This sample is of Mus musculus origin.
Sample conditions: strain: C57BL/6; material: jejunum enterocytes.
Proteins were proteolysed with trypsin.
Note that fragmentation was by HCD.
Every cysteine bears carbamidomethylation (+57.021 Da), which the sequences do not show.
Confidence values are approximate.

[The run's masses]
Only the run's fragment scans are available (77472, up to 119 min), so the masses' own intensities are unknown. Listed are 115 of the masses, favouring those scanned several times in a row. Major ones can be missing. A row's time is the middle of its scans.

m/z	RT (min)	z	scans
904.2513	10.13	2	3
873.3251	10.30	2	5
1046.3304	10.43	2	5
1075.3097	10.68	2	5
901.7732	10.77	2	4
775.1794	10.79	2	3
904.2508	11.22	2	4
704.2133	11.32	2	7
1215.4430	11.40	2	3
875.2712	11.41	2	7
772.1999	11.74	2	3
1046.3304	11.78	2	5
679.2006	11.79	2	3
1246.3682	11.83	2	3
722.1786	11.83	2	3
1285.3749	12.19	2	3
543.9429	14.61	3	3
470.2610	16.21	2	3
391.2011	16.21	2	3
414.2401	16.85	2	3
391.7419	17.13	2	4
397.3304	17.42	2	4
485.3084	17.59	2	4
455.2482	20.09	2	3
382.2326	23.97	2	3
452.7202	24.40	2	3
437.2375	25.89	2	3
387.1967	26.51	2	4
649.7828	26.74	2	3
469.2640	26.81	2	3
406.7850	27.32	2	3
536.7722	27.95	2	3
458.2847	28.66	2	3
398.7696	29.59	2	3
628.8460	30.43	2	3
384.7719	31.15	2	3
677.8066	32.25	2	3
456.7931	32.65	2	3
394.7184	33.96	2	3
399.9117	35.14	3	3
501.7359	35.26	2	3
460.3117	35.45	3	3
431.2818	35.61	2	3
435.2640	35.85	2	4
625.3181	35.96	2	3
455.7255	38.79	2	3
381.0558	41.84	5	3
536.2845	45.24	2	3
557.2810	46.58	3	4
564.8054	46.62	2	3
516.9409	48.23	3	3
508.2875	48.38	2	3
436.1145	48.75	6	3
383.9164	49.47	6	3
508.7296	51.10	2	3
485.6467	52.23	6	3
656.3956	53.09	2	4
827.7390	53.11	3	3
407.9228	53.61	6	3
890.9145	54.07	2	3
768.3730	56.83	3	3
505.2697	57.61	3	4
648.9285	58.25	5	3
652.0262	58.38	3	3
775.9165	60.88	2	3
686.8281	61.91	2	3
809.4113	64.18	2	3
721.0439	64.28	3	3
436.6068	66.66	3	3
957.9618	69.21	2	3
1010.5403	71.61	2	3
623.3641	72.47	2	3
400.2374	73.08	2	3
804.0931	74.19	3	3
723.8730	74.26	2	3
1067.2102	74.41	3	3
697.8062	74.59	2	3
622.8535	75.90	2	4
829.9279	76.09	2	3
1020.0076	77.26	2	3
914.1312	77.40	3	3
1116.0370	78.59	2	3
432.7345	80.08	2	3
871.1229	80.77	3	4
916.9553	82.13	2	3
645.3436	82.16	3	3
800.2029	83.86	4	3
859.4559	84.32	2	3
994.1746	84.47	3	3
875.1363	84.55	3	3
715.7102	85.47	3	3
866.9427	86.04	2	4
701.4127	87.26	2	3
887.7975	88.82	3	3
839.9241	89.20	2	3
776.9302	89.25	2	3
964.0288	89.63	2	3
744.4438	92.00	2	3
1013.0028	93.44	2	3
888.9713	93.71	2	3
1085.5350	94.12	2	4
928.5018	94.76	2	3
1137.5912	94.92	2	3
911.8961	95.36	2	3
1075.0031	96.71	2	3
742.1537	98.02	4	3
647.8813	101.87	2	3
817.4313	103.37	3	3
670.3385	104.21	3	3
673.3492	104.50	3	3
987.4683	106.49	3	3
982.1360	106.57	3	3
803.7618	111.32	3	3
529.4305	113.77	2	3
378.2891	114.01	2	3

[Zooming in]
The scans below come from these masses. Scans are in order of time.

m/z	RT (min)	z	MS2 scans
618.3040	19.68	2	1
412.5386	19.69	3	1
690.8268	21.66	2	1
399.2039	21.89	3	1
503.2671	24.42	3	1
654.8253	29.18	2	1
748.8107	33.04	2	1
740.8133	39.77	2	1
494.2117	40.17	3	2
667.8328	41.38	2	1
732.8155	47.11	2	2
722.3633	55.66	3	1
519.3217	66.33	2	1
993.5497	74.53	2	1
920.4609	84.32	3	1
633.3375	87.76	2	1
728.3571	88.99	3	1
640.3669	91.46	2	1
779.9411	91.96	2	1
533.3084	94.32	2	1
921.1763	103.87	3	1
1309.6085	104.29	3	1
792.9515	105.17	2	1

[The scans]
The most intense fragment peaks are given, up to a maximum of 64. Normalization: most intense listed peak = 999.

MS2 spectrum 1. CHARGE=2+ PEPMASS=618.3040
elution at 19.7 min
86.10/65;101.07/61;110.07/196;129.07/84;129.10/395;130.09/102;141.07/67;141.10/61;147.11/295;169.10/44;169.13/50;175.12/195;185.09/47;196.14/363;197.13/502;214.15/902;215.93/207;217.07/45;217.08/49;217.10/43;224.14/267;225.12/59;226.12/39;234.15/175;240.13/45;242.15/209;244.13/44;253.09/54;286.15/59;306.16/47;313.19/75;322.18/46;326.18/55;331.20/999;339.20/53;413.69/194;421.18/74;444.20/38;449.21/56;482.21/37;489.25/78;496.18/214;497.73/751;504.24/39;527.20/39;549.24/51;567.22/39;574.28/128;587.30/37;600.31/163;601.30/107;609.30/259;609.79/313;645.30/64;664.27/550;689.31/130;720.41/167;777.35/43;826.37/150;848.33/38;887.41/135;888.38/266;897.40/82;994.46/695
Identified fragments: 147.11 is y1+, 234.15 is y2+, 331.20 is y3+, 574.28 is y5+, 689.31 is y6+, 826.37 is y7+, 413.69 is y7++, 897.40 is y8+, 449.21 is y8++, 994.46 is y9+, 497.73 is y9++, 242.15 is b2+, 339.20 is b3+, 129.10 is y1-H2O+, 130.09 is y1-NH3+, 313.19 is y3-H2O+, 224.14 is b2-H2O+, 225.12 is b2-NH3+, 322.18 is b3-NH3+, 645.30 is b6-NH3+, 887.41 is b8-H2O+, 888.38 is b8-NH3+, 444.20 is b8-H2O++, 101.07 is a1+, 214.15 is a2+, 609.30 is precursor-H2O++, 609.79 is precursor-NH3++, 141.10 is internal PA-CO, 169.10 is internal PA, 185.09 is internal PS, 253.09 is internal HD, 306.16 is internal PAH, 421.18 is internal PAHD, 496.18 is internal HDQD, 549.24 is internal PAHDQ, 664.27 is internal PAHDQD, 86.10 is L/I immonium, 110.07 is H immonium
Interpretation: QLPAHDQDPSK - 99%

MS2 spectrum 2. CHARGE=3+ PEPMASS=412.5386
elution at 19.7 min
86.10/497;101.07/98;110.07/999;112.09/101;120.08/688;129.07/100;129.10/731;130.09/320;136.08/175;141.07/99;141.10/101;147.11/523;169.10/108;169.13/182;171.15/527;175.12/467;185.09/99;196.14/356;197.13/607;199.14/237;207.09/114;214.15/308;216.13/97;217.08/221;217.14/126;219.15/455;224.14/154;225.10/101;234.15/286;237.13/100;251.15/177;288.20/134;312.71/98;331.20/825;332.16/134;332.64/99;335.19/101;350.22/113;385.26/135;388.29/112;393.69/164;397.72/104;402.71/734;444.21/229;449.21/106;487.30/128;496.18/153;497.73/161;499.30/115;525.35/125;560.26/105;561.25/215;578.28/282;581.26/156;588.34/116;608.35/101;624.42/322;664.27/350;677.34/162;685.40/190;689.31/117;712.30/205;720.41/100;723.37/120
Same neutral mass as scan 1, at another charge and at about the same time. The peaks in common include scan 1's y1+, y2+, y3+, y6+, y8++ and y9++.
Identified fragments: 147.11 is y1+, 234.15 is y2+, 331.20 is y3+, 689.31 is y6+, 449.21 is y8++, 497.73 is y9++, 332.16 is y9+++, 129.10 is y1-H2O+, 130.09 is y1-NH3+, 216.13 is y2-H2O+, 224.14 is b2-H2O+, 444.21 is b8-H2O++, 101.07 is a1+, 214.15 is a2+, 496.18 is internal HDQD, 664.27 is internal PAHDQD, 86.10 is L/I immonium, 110.07 is H immonium
Interpretation: QLPAHDQDPSK - 98%

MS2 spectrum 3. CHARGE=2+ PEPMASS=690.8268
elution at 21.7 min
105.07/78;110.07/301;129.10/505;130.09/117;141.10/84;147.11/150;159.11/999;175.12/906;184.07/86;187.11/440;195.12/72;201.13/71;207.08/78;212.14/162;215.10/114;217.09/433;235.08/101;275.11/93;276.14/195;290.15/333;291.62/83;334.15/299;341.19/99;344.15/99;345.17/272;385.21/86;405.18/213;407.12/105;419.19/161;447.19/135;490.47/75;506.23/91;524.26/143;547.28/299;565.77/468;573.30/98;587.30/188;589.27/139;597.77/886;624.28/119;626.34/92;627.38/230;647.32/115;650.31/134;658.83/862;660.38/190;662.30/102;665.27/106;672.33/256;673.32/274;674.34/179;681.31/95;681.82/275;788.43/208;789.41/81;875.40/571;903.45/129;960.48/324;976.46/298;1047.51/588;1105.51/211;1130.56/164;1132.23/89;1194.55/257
Identified fragments: 175.12 is y1+, 290.15 is y2+, 419.19 is y3+, 547.28 is y4+, 660.38 is y5+, 788.43 is y6+, 903.45 is y7+, 960.48 is y8+, 1047.51 is y9+, 524.26 is y9++, 1194.55 is y10+, 597.77 is y10++, 187.11 is b2+, 334.15 is b3+, 565.77 is y10-CH4SO++, 589.27 is y10-NH3++, 159.11 is a2+, 658.83 is precursor-CH4SO++, 681.82 is precursor-H2O++, 207.08 is internal M[Oxidation]S-CO, 235.08 is internal M[Oxidation]S, 407.12 is internal M[Oxidation]SGD
Interpretation: SVM[Oxidation]SGDQLKEDR - 99%

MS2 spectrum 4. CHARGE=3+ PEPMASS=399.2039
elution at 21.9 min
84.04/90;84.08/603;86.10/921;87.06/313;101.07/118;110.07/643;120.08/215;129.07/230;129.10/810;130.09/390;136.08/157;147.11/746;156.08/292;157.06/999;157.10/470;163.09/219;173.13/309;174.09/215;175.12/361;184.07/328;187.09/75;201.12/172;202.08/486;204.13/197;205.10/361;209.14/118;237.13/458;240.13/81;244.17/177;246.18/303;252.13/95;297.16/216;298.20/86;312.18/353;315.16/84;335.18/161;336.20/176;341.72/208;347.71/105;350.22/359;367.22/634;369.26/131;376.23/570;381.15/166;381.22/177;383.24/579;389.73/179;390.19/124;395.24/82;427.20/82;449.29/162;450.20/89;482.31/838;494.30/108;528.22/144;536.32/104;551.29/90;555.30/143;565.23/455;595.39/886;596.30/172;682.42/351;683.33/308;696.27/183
Identified fragments: 175.12 is y1+, 312.18 is y2+, 427.20 is y3+, 555.30 is y4+, 381.15 is b4+, 528.22 is b5+, 205.10 is y3-H2O++, 84.08 is K-NH3 immonium, 86.10 is L/I immonium, 110.07 is H immonium, 120.08 is F immonium
Interpretation: HGADFLKDHR - 99%

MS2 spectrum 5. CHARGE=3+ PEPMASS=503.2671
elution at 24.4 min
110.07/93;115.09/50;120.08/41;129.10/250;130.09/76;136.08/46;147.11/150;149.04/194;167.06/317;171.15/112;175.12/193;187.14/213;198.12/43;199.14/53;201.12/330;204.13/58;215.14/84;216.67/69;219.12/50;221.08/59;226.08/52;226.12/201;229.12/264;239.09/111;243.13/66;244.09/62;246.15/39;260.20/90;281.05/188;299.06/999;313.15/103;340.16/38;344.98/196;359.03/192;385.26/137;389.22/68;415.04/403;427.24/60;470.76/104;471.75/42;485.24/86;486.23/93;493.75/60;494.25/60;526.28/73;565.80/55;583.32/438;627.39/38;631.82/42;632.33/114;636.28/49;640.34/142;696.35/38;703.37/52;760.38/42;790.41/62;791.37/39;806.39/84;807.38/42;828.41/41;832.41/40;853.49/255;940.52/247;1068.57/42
Identified fragments: 175.12 is y1+, 385.26 is y3+, 627.39 is y5+, 853.49 is y7+, 427.24 is y7++, 940.52 is y8+, 470.76 is y8++, 1068.57 is y9+, 583.32 is y10++, 389.22 is y10+++, 640.34 is y11++, 229.12 is b2+, 526.28 is y9-NH3++, 631.82 is y11-NH3++, 696.35 is y12-NH3++, 201.12 is a2+, 313.15 is internal PQS, 340.16 is internal NPQ
Interpretation: VENPQSPENKPLR - 99%

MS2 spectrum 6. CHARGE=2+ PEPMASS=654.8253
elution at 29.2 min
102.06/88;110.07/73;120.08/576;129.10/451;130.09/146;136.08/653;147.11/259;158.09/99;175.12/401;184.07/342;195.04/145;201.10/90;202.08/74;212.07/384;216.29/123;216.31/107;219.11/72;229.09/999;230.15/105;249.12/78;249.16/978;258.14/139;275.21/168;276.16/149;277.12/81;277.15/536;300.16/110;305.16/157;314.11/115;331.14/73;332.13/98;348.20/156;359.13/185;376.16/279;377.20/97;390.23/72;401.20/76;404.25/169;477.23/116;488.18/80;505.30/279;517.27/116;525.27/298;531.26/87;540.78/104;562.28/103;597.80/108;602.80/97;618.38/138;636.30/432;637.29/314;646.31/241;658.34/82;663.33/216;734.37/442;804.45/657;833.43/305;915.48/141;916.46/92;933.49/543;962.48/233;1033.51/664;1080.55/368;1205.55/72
Identified fragments: 147.11 is y1+, 276.16 is y2+, 404.25 is y3+, 505.30 is y4+, 618.38 is y5+, 804.45 is y7+, 933.49 is y8+, 1080.55 is y9+, 540.78 is y9++, 597.80 is y10++, 229.09 is b2+, 129.10 is y1-H2O+, 130.09 is y1-NH3+, 258.14 is y2-H2O+, 915.48 is y8-H2O+, 916.46 is y8-NH3+, 212.07 is b2-NH3+, 359.13 is b3-NH3+, 488.18 is b4-NH3+, 201.10 is a2+, 646.31 is precursor-NH3++, 230.15 is internal TK, 249.12 is internal FE-CO, 277.12 is internal FE, 300.16 is internal GEI, 401.20 is internal GEIT, 102.06 is E immonium, 120.08 is F immonium
Interpretation: NNFEGEITKEK - 99%
Probably mixed in: YLAEVATGDDKK, 2+, precursor 655.34. Ions: 275.21 is y2+, 277.15 is b2+, 390.23 is y3+, 562.28 is y5+, 663.33 is y6+, 734.37 is y7+, 833.43 is y8+, 962.48 is y9+, 1033.51 is y10+

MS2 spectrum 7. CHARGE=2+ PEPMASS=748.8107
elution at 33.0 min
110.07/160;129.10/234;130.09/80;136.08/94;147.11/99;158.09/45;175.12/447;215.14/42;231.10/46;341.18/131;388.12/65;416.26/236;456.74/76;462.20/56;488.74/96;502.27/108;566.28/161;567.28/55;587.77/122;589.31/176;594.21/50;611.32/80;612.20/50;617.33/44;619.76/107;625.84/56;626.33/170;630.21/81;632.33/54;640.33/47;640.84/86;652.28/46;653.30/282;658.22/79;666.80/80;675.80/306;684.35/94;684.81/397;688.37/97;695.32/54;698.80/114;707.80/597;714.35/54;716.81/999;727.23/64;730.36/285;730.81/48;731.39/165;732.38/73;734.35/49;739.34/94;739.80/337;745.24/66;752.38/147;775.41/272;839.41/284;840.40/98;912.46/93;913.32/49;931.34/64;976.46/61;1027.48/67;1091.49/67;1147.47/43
Identified fragments: 175.12 is y1+, 566.28 is y4+, 653.30 is y5+, 752.38 is y6+, 839.41 is y7+, 976.46 is y8+, 488.74 is y8++, 1091.49 is y9+, 619.76 is y10++, 658.22 is b5+, 745.24 is b6+, 931.34 is b8+, 158.09 is y1-NH3+, 502.27 is y4-CH4SO+, 589.31 is y5-CH4SO+, 734.35 is y6-H2O+, 775.41 is y7-CH4SO+, 456.74 is y8-CH4SO++, 587.77 is y10-CH4SO++, 388.12 is b3-H2O+, 594.21 is b5-CH4SO+, 727.23 is b6-H2O+, 231.10 is a2+, 630.21 is a5+, 716.81 is precursor-CH4SO++, 739.80 is precursor-H2O++, 110.07 is H immonium
Interpretation: EEM[Oxidation]DHSVSPFM[Oxidation]R - 99%

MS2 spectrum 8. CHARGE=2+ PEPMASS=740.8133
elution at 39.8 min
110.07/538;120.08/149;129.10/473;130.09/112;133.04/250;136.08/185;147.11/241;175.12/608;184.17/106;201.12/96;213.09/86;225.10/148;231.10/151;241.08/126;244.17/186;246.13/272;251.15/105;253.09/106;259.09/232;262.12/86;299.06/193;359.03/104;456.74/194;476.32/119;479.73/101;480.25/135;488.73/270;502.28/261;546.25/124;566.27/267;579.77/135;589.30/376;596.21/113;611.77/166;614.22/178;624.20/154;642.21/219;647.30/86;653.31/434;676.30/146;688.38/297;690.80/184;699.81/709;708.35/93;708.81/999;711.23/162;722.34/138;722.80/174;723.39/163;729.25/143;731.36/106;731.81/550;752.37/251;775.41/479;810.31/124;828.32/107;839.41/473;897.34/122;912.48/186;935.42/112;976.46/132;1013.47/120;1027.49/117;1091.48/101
Relative to scan 7, this peptide measures about 15.99 Da lighter. The peaks in common include that scan's y1+, y4+, y5+, y6+, y7+, y8+, y8++ and y9+. Shifted by that mass, divided by the ion's charge: scan 7's b5+ to 642.21, b6+ to 729.25, y10++ to 611.77.
Identified fragments: 175.12 is y1+, 566.27 is y4+, 653.31 is y5+, 752.37 is y6+, 839.41 is y7+, 976.46 is y8+, 488.73 is y8++, 1091.48 is y9+, 546.25 is y9++, 611.77 is y10++, 676.30 is y11++, 259.09 is b2+, 642.21 is b5+, 729.25 is b6+, 828.32 is b7+, 502.28 is y4-CH4SO+, 589.30 is y5-CH4SO+, 775.41 is y7-CH4SO+, 456.74 is y8-CH4SO++, 479.73 is y8-H2O++, 1027.49 is y9-CH4SO+, 579.77 is y10-CH4SO++, 241.08 is b2-H2O+, 624.20 is b5-H2O+, 711.23 is b6-H2O+, 810.31 is b7-H2O+, 897.34 is b8-H2O+, 231.10 is a2+, 614.22 is a5+, 708.81 is precursor-CH4SO++, 731.81 is precursor-H2O++, 225.10 is internal HS, 253.09 is internal DH, 110.07 is H immonium, 120.08 is F immonium
Interpretation: EEMDHSVSPFM[Oxidation]R - 99%

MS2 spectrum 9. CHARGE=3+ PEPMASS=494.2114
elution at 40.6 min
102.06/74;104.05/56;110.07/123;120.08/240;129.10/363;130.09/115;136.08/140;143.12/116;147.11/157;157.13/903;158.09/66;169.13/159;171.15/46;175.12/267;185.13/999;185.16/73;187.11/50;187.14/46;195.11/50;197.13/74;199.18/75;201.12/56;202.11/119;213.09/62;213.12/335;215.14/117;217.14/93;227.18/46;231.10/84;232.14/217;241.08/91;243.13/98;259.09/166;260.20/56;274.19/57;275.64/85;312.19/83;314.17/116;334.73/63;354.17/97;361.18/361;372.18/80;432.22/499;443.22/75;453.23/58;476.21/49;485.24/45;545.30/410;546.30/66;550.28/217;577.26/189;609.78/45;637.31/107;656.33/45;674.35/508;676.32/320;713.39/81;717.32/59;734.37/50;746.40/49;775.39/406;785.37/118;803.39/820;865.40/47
Compared with scan 7, the neutral mass is about 15.99 Da lighter. Recurring here: that scan's y1+. Moved by the same mass: that scan's y4+ to 550.28, y5+ to 637.31.
Identified fragments: 175.12 is y1+, 453.23 is y3+, 550.28 is y4+, 275.64 is y4++, 637.31 is y5+, 259.09 is b2+, 158.09 is y1-NH3+, 241.08 is b2-H2O+, 102.06 is a1+, 231.10 is a2+, 104.05 is M immonium, 110.07 is H immonium, 120.08 is F immonium
Interpretation: EEM[Oxidation]DHSVSPFMR - 90%

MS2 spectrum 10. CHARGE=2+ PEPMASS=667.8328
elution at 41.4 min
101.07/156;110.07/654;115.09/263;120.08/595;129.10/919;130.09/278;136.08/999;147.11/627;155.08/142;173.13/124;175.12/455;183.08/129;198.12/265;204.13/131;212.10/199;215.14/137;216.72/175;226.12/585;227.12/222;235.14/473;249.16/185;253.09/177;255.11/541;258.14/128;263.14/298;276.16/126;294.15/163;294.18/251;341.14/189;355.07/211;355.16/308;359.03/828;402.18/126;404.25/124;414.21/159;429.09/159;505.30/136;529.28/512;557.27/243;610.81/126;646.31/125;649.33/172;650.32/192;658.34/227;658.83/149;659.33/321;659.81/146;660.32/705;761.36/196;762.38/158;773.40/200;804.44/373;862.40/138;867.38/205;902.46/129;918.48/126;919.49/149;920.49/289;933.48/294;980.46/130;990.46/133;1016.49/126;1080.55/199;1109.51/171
Against scan 6, the neutral mass is about 26.02 Da heavier. The peaks in common include that scan's y1+, y2+, y3+, y4+, y7+, y8+ and y9+. Shifted by that mass: scan 6's b2+ to 255.11.
Identified fragments: 147.11 is y1+, 276.16 is y2+, 404.25 is y3+, 505.30 is y4+, 804.44 is y7+, 933.48 is y8+, 1080.55 is y9+, 255.11 is b2+, 402.18 is b3+, 129.10 is y1-H2O+, 130.09 is y1-NH3+, 258.14 is y2-H2O+, 227.12 is a2+, 658.83 is precursor-H2O++, 659.33 is precursor-NH3++, 120.08 is F immonium
Interpretation: [Delta:H(2)C(2)]-NNFEGEITKEK - 85%

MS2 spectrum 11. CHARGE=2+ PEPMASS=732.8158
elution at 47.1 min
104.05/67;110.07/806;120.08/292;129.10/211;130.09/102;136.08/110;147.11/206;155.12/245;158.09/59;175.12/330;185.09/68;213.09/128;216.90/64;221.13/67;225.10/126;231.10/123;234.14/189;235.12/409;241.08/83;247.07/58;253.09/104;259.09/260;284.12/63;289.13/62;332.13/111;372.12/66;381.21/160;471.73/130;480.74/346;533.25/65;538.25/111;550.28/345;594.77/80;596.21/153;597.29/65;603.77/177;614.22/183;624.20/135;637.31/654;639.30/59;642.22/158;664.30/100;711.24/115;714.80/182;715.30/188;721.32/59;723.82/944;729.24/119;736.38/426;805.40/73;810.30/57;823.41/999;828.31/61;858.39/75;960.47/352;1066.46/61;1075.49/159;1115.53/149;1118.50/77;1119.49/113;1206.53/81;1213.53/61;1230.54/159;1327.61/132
Relative to scan 8, this peptide measures about 16.00 Da lighter. Recurring here: that scan's b2+, b5+, b6+, b7+ and y1+. Shifted by that mass: scan 8's y4+ to 550.28, y5+ to 637.31, y6+ to 736.38, y7+ to 823.41, y8+ to 960.47.
Identified fragments: 175.12 is y1+, 550.28 is y4+, 637.31 is y5+, 736.38 is y6+, 823.41 is y7+, 960.47 is y8+, 480.74 is y8++, 1075.49 is y9+, 538.25 is y9++, 1206.53 is y10+, 603.77 is y10++, 259.09 is b2+, 642.22 is b5+, 729.24 is b6+, 828.31 is b7+, 158.09 is y1-NH3+, 289.13 is y2-NH3+, 533.25 is y4-NH3+, 805.40 is y7-H2O+, 471.73 is y8-H2O++, 594.77 is y10-H2O++, 241.08 is b2-H2O+, 372.12 is b3-H2O+, 624.20 is b5-H2O+, 711.24 is b6-H2O+, 810.30 is b7-H2O+, 231.10 is a2+, 614.22 is a5+, 723.82 is precursor-H2O++, 185.09 is internal SP, 225.10 is internal HS, 247.07 is internal MD, 253.09 is internal DH, 104.05 is M immonium, 110.07 is H immonium, 120.08 is F immonium
Interpretation: EEMDHSVSPFMR - 99%
Probably mixed in: HPDASVNFSEFSK, 2+, precursor 732.84. Ions: 147.11 is y1+, 234.14 is y2+, 235.12 is b2+, 381.21 is y3+, 721.32 is b7+, 858.39 is y7+, 1115.53 is y10+, 1327.61 is y12+

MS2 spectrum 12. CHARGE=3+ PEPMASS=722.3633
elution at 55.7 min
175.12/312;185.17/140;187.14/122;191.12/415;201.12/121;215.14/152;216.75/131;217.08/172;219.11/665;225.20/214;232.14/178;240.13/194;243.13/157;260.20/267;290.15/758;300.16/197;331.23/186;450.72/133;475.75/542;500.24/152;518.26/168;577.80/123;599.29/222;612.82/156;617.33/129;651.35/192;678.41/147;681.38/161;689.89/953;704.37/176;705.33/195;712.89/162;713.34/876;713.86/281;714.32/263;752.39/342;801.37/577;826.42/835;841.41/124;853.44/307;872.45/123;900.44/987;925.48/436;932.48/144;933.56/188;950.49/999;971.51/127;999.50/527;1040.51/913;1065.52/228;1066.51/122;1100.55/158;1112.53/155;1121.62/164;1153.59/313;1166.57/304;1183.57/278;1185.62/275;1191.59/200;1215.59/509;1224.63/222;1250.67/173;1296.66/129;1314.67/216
Identified fragments: 651.35 is y6+, 752.39 is y7+, 853.44 is y8+, 950.49 is y9+, 475.75 is y9++, 1065.52 is y10+, 1166.57 is y11+, 217.08 is b2+, 801.37 is b7+, 900.44 is b8+, 450.72 is b8++, 999.50 is b9+, 1100.55 is b10+, 1215.59 is b11+, 932.48 is y9-H2O+, 599.29 is b11-H2O++, 841.41 is b16-H2O++, 872.45 is a8+, 971.51 is a9+, 300.16 is internal PTT
Interpretation: DTEGRLEVVTDPTTNAGYVK - 90%

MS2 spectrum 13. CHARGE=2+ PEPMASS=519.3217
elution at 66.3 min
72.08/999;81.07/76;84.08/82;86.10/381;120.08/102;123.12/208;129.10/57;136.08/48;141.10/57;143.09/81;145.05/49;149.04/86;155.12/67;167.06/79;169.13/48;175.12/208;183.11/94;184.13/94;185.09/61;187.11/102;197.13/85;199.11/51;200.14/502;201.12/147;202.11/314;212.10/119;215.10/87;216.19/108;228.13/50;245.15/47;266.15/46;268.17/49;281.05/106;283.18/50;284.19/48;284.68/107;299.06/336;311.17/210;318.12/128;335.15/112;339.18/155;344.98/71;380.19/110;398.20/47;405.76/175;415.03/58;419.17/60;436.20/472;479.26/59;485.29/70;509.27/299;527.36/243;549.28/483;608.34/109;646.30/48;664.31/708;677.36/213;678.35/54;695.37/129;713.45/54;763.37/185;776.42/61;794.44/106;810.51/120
Identified fragments: 527.36 is y5+, 713.45 is y7+, 810.51 is y8+, 405.76 is y8++, 228.13 is b2+, 608.34 is b6+, 129.10 is y1-H2O+, 200.14 is a2+, 268.17 is internal PGL, 72.08 is V immonium, 84.08 is K-NH3 immonium, 86.10 is L/I immonium
Interpretation: NLPSVPGLLK - 90%
Probably mixed in: VPTPNVSVVDLTCR, 3+, precursor 519.61. Ions: 175.12 is y1+, 197.13 is b2+, 335.15 is y2+, 436.20 is y3+, 509.27 is b5+, 549.28 is y4+, 664.31 is y5+, 695.37 is b7+, 763.37 is y6+, 794.44 is b8+

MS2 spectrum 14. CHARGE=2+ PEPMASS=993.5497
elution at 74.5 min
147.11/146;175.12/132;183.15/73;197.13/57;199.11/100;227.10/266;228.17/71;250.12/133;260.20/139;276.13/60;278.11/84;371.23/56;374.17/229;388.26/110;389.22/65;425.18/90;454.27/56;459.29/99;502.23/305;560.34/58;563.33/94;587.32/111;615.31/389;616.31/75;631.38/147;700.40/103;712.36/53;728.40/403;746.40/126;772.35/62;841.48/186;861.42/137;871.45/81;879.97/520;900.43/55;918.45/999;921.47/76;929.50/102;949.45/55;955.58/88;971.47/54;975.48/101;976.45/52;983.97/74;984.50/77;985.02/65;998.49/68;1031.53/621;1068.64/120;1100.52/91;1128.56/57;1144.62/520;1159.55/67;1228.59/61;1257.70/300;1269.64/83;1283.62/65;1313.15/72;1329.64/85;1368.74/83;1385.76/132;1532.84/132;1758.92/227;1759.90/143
Identified fragments: 147.11 is y1+, 260.20 is y2+, 388.26 is y3+, 459.29 is y4+, 560.34 is y5+, 631.38 is y6+, 746.40 is y7+, 861.42 is y8+, 918.45 is y9+, 1031.53 is y10+, 1144.62 is y11+, 1257.70 is y12+, 1385.76 is y13+, 1532.84 is y14+, 1758.92 is y16+, 879.97 is y16++, 929.50 is y17++, 228.17 is b2+, 454.27 is b4+, 1068.64 is b9+, 563.33 is b10++, 371.23 is y3-NH3+, 728.40 is y7-H2O+, 900.43 is y9-H2O+, 1368.74 is y13-NH3+, 871.45 is y16-NH3++, 712.36 is b6-NH3+, 197.13 is internal VP, 199.11 is internal PE-CO, 227.10 is internal PE, 276.13 is internal FQ, 374.17 is internal PEF, 389.22 is internal FQL, 502.23 is internal PEFQ, 615.31 is internal PEFQL
Interpretation: KVPEFQLLIGDDATAQLK - 99%

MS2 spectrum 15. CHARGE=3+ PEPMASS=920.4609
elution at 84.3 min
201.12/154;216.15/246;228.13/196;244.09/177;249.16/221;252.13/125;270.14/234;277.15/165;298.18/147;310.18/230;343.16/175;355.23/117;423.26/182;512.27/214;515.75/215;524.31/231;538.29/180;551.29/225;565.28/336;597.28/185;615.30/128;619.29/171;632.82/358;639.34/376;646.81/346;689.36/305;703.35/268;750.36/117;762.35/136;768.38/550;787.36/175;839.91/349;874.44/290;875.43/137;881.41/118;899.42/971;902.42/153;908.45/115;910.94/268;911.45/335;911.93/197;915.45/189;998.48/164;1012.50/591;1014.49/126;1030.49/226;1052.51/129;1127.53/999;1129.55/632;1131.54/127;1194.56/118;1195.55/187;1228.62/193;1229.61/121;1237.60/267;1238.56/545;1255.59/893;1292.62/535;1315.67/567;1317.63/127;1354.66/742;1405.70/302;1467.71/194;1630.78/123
Identified fragments: 310.18 is y2+, 423.26 is y3+, 538.29 is y4+, 639.34 is y5+, 768.38 is y6+, 899.42 is y7+, 1012.50 is y8+, 1127.53 is y9+, 1255.59 is y10+, 1354.66 is y11+, 1630.78 is y13+, 270.14 is b3+, 512.27 is b5+, 787.36 is b7+, 915.45 is b8+, 1030.49 is b9+, 515.75 is b9++, 1129.55 is b10+, 565.28 is b10++, 1292.62 is b11+, 646.81 is b11++, 1405.70 is b12+, 703.35 is b12++, 874.44 is b15++, 750.36 is y6-H2O+, 881.41 is y7-H2O+, 1238.56 is y10-NH3+, 619.29 is y10-H2O++, 252.13 is b3-H2O+, 1228.62 is b11-CH4SO+, 1052.51 is b18-NH3++, 228.13 is internal VQ, 244.09 is internal QD, 249.16 is internal YI-CO, 277.15 is internal YI, 343.16 is internal VQD
Interpretation: APTIEQM[Oxidation]KDVYIVQDLMETDLYK - 90%

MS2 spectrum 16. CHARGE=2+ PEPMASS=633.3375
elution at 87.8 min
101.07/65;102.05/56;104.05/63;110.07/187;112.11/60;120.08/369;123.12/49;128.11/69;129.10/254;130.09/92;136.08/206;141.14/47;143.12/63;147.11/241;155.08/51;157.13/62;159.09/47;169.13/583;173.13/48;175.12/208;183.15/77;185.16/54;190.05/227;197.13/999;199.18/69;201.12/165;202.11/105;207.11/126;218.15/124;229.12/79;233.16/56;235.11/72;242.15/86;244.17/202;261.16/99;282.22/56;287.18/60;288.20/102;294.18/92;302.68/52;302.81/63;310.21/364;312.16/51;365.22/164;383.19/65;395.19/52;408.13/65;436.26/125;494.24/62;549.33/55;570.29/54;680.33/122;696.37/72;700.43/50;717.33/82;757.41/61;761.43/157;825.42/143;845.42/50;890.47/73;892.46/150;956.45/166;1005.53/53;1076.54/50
Identified fragments: 147.11 is y1+, 218.15 is y2+, 365.22 is y3+, 436.26 is y4+, 549.33 is y5+, 696.37 is y6+, 825.42 is y7+, 956.45 is y8+, 197.13 is b2+, 310.21 is b3+, 570.29 is b5+, 717.33 is b6+, 129.10 is y1-H2O+, 130.09 is y1-NH3+, 201.12 is y2-NH3+, 892.46 is y8-CH4SO+, 112.11 is a1+, 169.13 is a2+, 282.22 is a3+, 408.13 is internal MEM[Oxidation], 102.05 is E immonium, 104.05 is M immonium, 120.08 is F immonium
Interpretation: [Delta:H(2)C(2)]-LGLMEM[Oxidation]IAFAK - 90%

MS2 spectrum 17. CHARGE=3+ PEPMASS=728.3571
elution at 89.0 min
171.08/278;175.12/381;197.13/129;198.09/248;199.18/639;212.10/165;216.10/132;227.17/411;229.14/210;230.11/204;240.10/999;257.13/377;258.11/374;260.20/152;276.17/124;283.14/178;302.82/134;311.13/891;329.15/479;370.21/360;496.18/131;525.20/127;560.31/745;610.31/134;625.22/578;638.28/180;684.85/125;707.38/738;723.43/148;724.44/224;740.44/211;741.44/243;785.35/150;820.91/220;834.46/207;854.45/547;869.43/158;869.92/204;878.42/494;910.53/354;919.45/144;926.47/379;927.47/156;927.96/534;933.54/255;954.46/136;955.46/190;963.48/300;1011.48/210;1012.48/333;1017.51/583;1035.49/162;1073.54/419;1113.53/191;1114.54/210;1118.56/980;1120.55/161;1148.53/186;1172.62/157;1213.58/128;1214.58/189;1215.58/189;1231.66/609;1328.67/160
Identified fragments: 175.12 is y1+, 276.17 is y2+, 560.31 is y5+, 707.38 is y6+, 854.45 is y7+, 1017.51 is y8+, 1118.56 is y9+, 684.85 is y11++, 820.91 is y14++, 878.42 is y15++, 927.96 is y16++, 963.48 is y17++, 1035.49 is y19++, 171.08 is b2+, 258.11 is b3+, 329.15 is b4+, 869.92 is y15-NH3++, 919.45 is y16-NH3++, 240.10 is b3-H2O+, 311.13 is b4-H2O+, 1148.53 is b12-H2O+, 230.11 is a3+, 198.09 is internal GSA-H2O, 216.10 is internal GSA
Interpretation: [Acetyl]-AGSAVDSANHLTYFFGNITR - 99%

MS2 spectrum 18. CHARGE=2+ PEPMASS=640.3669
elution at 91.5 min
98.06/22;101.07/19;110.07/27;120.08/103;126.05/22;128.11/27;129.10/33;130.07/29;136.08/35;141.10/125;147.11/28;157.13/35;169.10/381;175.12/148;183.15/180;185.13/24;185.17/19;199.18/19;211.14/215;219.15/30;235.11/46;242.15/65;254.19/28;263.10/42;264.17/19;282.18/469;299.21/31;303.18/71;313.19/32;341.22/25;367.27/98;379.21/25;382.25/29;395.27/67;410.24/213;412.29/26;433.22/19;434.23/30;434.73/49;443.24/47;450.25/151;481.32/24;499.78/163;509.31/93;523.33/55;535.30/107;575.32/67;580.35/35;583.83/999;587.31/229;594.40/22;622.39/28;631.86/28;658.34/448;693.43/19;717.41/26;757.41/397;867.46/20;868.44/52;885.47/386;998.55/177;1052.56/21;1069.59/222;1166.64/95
Identified fragments: 175.12 is y1+, 303.18 is y2+, 450.25 is y3+, 587.31 is y4+, 658.34 is y5+, 757.41 is y6+, 379.21 is y6++, 885.47 is y7+, 443.24 is y7++, 998.55 is y8+, 499.78 is y8++, 1069.59 is y9+, 535.30 is y9++, 1166.64 is y10+, 583.83 is y10++, 211.14 is b2+, 282.18 is b3+, 395.27 is b4+, 523.33 is b5+, 622.39 is b6+, 693.43 is b7+, 433.22 is y3-NH3+, 868.44 is y7-NH3+, 434.73 is y7-NH3++, 1052.56 is y9-NH3+, 575.32 is y10-NH3++, 264.17 is b3-H2O+, 183.15 is a2+, 254.19 is a3+, 367.27 is a4+, 594.40 is a6+, 631.86 is precursor-NH3++, 141.10 is internal PA-CO, 157.13 is internal AL-CO, 169.10 is internal PA, 185.13 is internal AL, 242.15 is internal LQ, 313.19 is internal ALQ, 341.22 is internal LQV, 410.24 is internal PALQ, 509.31 is internal PALQV, 580.35 is internal PALQVA, 101.07 is Q immonium, 110.07 is H immonium, 120.08 is F immonium
Interpretation: IPALQVAHFQR - 99%

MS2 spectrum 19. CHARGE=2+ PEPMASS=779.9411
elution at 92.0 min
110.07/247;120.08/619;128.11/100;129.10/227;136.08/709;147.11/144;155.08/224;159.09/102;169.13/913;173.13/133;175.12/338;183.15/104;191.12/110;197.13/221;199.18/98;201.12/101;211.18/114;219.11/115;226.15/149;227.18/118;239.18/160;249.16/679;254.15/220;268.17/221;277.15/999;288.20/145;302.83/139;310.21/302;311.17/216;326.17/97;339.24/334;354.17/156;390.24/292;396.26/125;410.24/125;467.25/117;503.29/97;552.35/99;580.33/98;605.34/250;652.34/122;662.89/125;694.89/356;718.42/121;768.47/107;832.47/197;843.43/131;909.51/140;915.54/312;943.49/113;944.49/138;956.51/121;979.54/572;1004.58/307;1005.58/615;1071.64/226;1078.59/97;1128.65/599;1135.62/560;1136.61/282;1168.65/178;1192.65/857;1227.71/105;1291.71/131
Identified fragments: 175.12 is y1+, 288.20 is y2+, 605.34 is y5+, 718.42 is y6+, 832.47 is y7+, 979.54 is y8+, 1135.62 is y10+, 1192.65 is y11+, 1291.71 is y12+, 694.89 is y13++, 268.17 is b3+, 915.54 is y8-CH4SO+, 1071.64 is y10-CH4SO+, 1128.65 is y11-CH4SO+, 1227.71 is y12-CH4SO+, 662.89 is y13-CH4SO++, 254.15 is internal GPV, 311.17 is internal GPVG, 410.24 is internal PVGGV, 120.08 is F immonium
Interpretation: LGPVGGVFNLAM[Oxidation]VLR - 99%

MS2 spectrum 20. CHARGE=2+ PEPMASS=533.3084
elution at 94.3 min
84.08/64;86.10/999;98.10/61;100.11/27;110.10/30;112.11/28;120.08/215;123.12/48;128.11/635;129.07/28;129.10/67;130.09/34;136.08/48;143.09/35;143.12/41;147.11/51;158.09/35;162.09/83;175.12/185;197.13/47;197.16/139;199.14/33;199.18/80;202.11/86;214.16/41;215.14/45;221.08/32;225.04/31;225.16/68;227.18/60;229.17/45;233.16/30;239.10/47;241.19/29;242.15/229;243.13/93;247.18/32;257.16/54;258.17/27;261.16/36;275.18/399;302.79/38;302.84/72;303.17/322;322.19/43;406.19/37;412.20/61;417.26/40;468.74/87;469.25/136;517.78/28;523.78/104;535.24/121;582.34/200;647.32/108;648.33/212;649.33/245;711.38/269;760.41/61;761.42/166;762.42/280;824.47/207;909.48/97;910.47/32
Identified fragments: 175.12 is y1+, 322.19 is y2+, 469.25 is y3+, 582.34 is y4+, 711.38 is y5+, 824.47 is y6+, 129.07 is b2+, 242.15 is b3+, 158.09 is y1-NH3+, 214.16 is a3+, 86.10 is L/I immonium, 120.08 is F immonium
Interpretation: AGILEIFFR - 99%

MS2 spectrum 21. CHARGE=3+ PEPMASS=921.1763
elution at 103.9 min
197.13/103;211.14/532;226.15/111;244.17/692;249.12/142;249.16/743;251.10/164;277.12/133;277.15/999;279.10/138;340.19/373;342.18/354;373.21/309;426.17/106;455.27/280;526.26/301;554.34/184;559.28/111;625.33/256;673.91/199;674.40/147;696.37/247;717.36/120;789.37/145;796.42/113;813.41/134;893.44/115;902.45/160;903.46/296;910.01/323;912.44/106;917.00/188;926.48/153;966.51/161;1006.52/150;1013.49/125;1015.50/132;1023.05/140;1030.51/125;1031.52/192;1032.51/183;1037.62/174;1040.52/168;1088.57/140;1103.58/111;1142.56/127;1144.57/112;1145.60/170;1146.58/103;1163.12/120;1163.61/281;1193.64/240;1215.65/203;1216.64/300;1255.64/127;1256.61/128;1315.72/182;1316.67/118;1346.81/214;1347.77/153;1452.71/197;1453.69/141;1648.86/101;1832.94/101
Identified fragments: 244.17 is y2+, 1037.62 is y9+, 1346.81 is y12+, 673.91 is y12++, 1832.94 is y17+, 917.00 is y17++, 966.51 is y18++, 1023.05 is y19++, 1088.57 is y20++, 1193.64 is y22++, 277.15 is b2+, 226.15 is y2-H2O+, 554.34 is y5-NH3+, 1315.72 is y24-H2O++, 455.27 is b4-H2O+, 1030.51 is b19-H2O++, 249.16 is a2+, 342.18 is internal PLM
Interpretation: IYVPLMLVNAADDPLVHESLLTIPK - 90%

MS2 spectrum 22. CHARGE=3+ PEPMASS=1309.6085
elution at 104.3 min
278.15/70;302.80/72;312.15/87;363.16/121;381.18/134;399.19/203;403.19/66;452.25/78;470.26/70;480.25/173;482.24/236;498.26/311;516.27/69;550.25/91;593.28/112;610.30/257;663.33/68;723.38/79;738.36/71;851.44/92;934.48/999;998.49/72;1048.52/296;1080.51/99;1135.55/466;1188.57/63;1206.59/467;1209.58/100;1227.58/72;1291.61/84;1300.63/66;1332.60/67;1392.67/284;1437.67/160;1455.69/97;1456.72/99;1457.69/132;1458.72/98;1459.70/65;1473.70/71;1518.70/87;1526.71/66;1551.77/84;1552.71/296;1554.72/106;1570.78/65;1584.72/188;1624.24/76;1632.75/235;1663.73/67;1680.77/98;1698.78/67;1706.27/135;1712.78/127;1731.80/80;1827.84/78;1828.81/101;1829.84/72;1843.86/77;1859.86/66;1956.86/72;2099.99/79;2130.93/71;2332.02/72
Identified fragments: 278.15 is y2+, 482.24 is y4+, 610.30 is y5+, 723.38 is y6+, 934.48 is y8+, 1048.52 is y9+, 1135.55 is y10+, 1206.59 is y11+, 1392.67 is y12+, 1552.71 is y13+, 1680.77 is y14+, 1827.84 is y15+, 1956.86 is y16+, 1332.60 is y23++, 1526.71 is y26++, 1632.75 is y28++, 1706.27 is y29++, 516.27 is b5+, 663.33 is b6+, 1570.78 is b14+, 2099.99 is b19+, 593.28 is y5-NH3+, 1188.57 is y11-H2O+, 1663.73 is y14-NH3+, 1624.24 is y28-NH3++, 312.15 is b3-H2O+, 399.19 is b4-H2O+, 498.26 is b5-H2O+, 738.36 is internal PDQFIH
Interpretation: EISSVFPDQFIHLGGDEVEFQCWASNPNIQGFMK - 99%

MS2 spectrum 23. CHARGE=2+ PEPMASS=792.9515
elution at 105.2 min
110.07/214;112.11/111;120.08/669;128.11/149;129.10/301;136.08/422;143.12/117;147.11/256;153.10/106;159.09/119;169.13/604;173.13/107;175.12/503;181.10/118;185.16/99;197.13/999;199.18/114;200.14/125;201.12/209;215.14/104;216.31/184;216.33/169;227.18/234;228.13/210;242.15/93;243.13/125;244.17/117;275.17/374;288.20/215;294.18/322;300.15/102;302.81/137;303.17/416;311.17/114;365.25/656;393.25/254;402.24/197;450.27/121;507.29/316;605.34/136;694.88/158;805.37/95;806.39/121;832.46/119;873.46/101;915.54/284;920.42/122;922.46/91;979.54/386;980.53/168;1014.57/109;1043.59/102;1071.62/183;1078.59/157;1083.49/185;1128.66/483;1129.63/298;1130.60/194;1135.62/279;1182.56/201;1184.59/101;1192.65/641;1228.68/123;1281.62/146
Relative to scan 19, the neutral mass is about 26.02 Da heavier. Recurring here: that scan's y1+, y2+, y5+, y7+, y8+, y10+, y11+ and y13++. Moved by the same mass: scan 19's b3+ to 294.18.
Identified fragments: 175.12 is y1+, 288.20 is y2+, 605.34 is y5+, 832.46 is y7+, 979.54 is y8+, 1078.59 is y9+, 1135.62 is y10+, 1192.65 is y11+, 694.88 is y13++, 197.13 is b2+, 294.18 is b3+, 393.25 is b4+, 450.27 is b5+, 507.29 is b6+, 915.54 is y8-CH4SO+, 1128.66 is y11-CH4SO+, 112.11 is a1+, 169.13 is a2+, 365.25 is a4+, 200.14 is internal NL-CO, 228.13 is internal NL, 311.17 is internal GPVG, 120.08 is F immonium
Interpretation: [Delta:H(2)C(2)]-LGPVGGVFNLAM[Oxidation]VLR - 90%

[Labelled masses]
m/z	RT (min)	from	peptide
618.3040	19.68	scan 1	QLPAHDQDPSK
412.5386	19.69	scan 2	QLPAHDQDPSK
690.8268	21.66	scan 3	SVM[Oxidation]SGDQLKEDR
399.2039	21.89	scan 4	HGADFLKDHR
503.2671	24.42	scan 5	VENPQSPENKPLR
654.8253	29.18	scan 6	NNFEGEITKEK
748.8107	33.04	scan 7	EEM[Oxidation]DHSVSPFM[Oxidation]R
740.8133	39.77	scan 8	EEMDHSVSPFM[Oxidation]R
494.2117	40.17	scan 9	EEM[Oxidation]DHSVSPFMR
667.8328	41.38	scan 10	[Delta:H(2)C(2)]-NNFEGEITKEK
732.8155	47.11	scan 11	EEMDHSVSPFMR
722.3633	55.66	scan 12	DTEGRLEVVTDPTTNAGYVK
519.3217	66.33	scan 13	NLPSVPGLLK
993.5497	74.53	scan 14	KVPEFQLLIGDDATAQLK
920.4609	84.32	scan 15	APTIEQM[Oxidation]KDVYIVQDLMETDLYK
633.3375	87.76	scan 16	[Delta:H(2)C(2)]-LGLMEM[Oxidation]IAFAK
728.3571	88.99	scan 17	[Acetyl]-AGSAVDSANHLTYFFGNITR
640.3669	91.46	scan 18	IPALQVAHFQR
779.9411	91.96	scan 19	LGPVGGVFNLAM[Oxidation]VLR
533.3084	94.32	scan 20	AGILEIFFR
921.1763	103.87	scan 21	IYVPLMLVNAADDPLVHESLLTIPK
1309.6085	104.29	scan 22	EISSVFPDQFIHLGGDEVEFQCWASNPNIQGFMK
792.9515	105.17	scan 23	[Delta:H(2)C(2)]-LGPVGGVFNLAM[Oxidation]VLR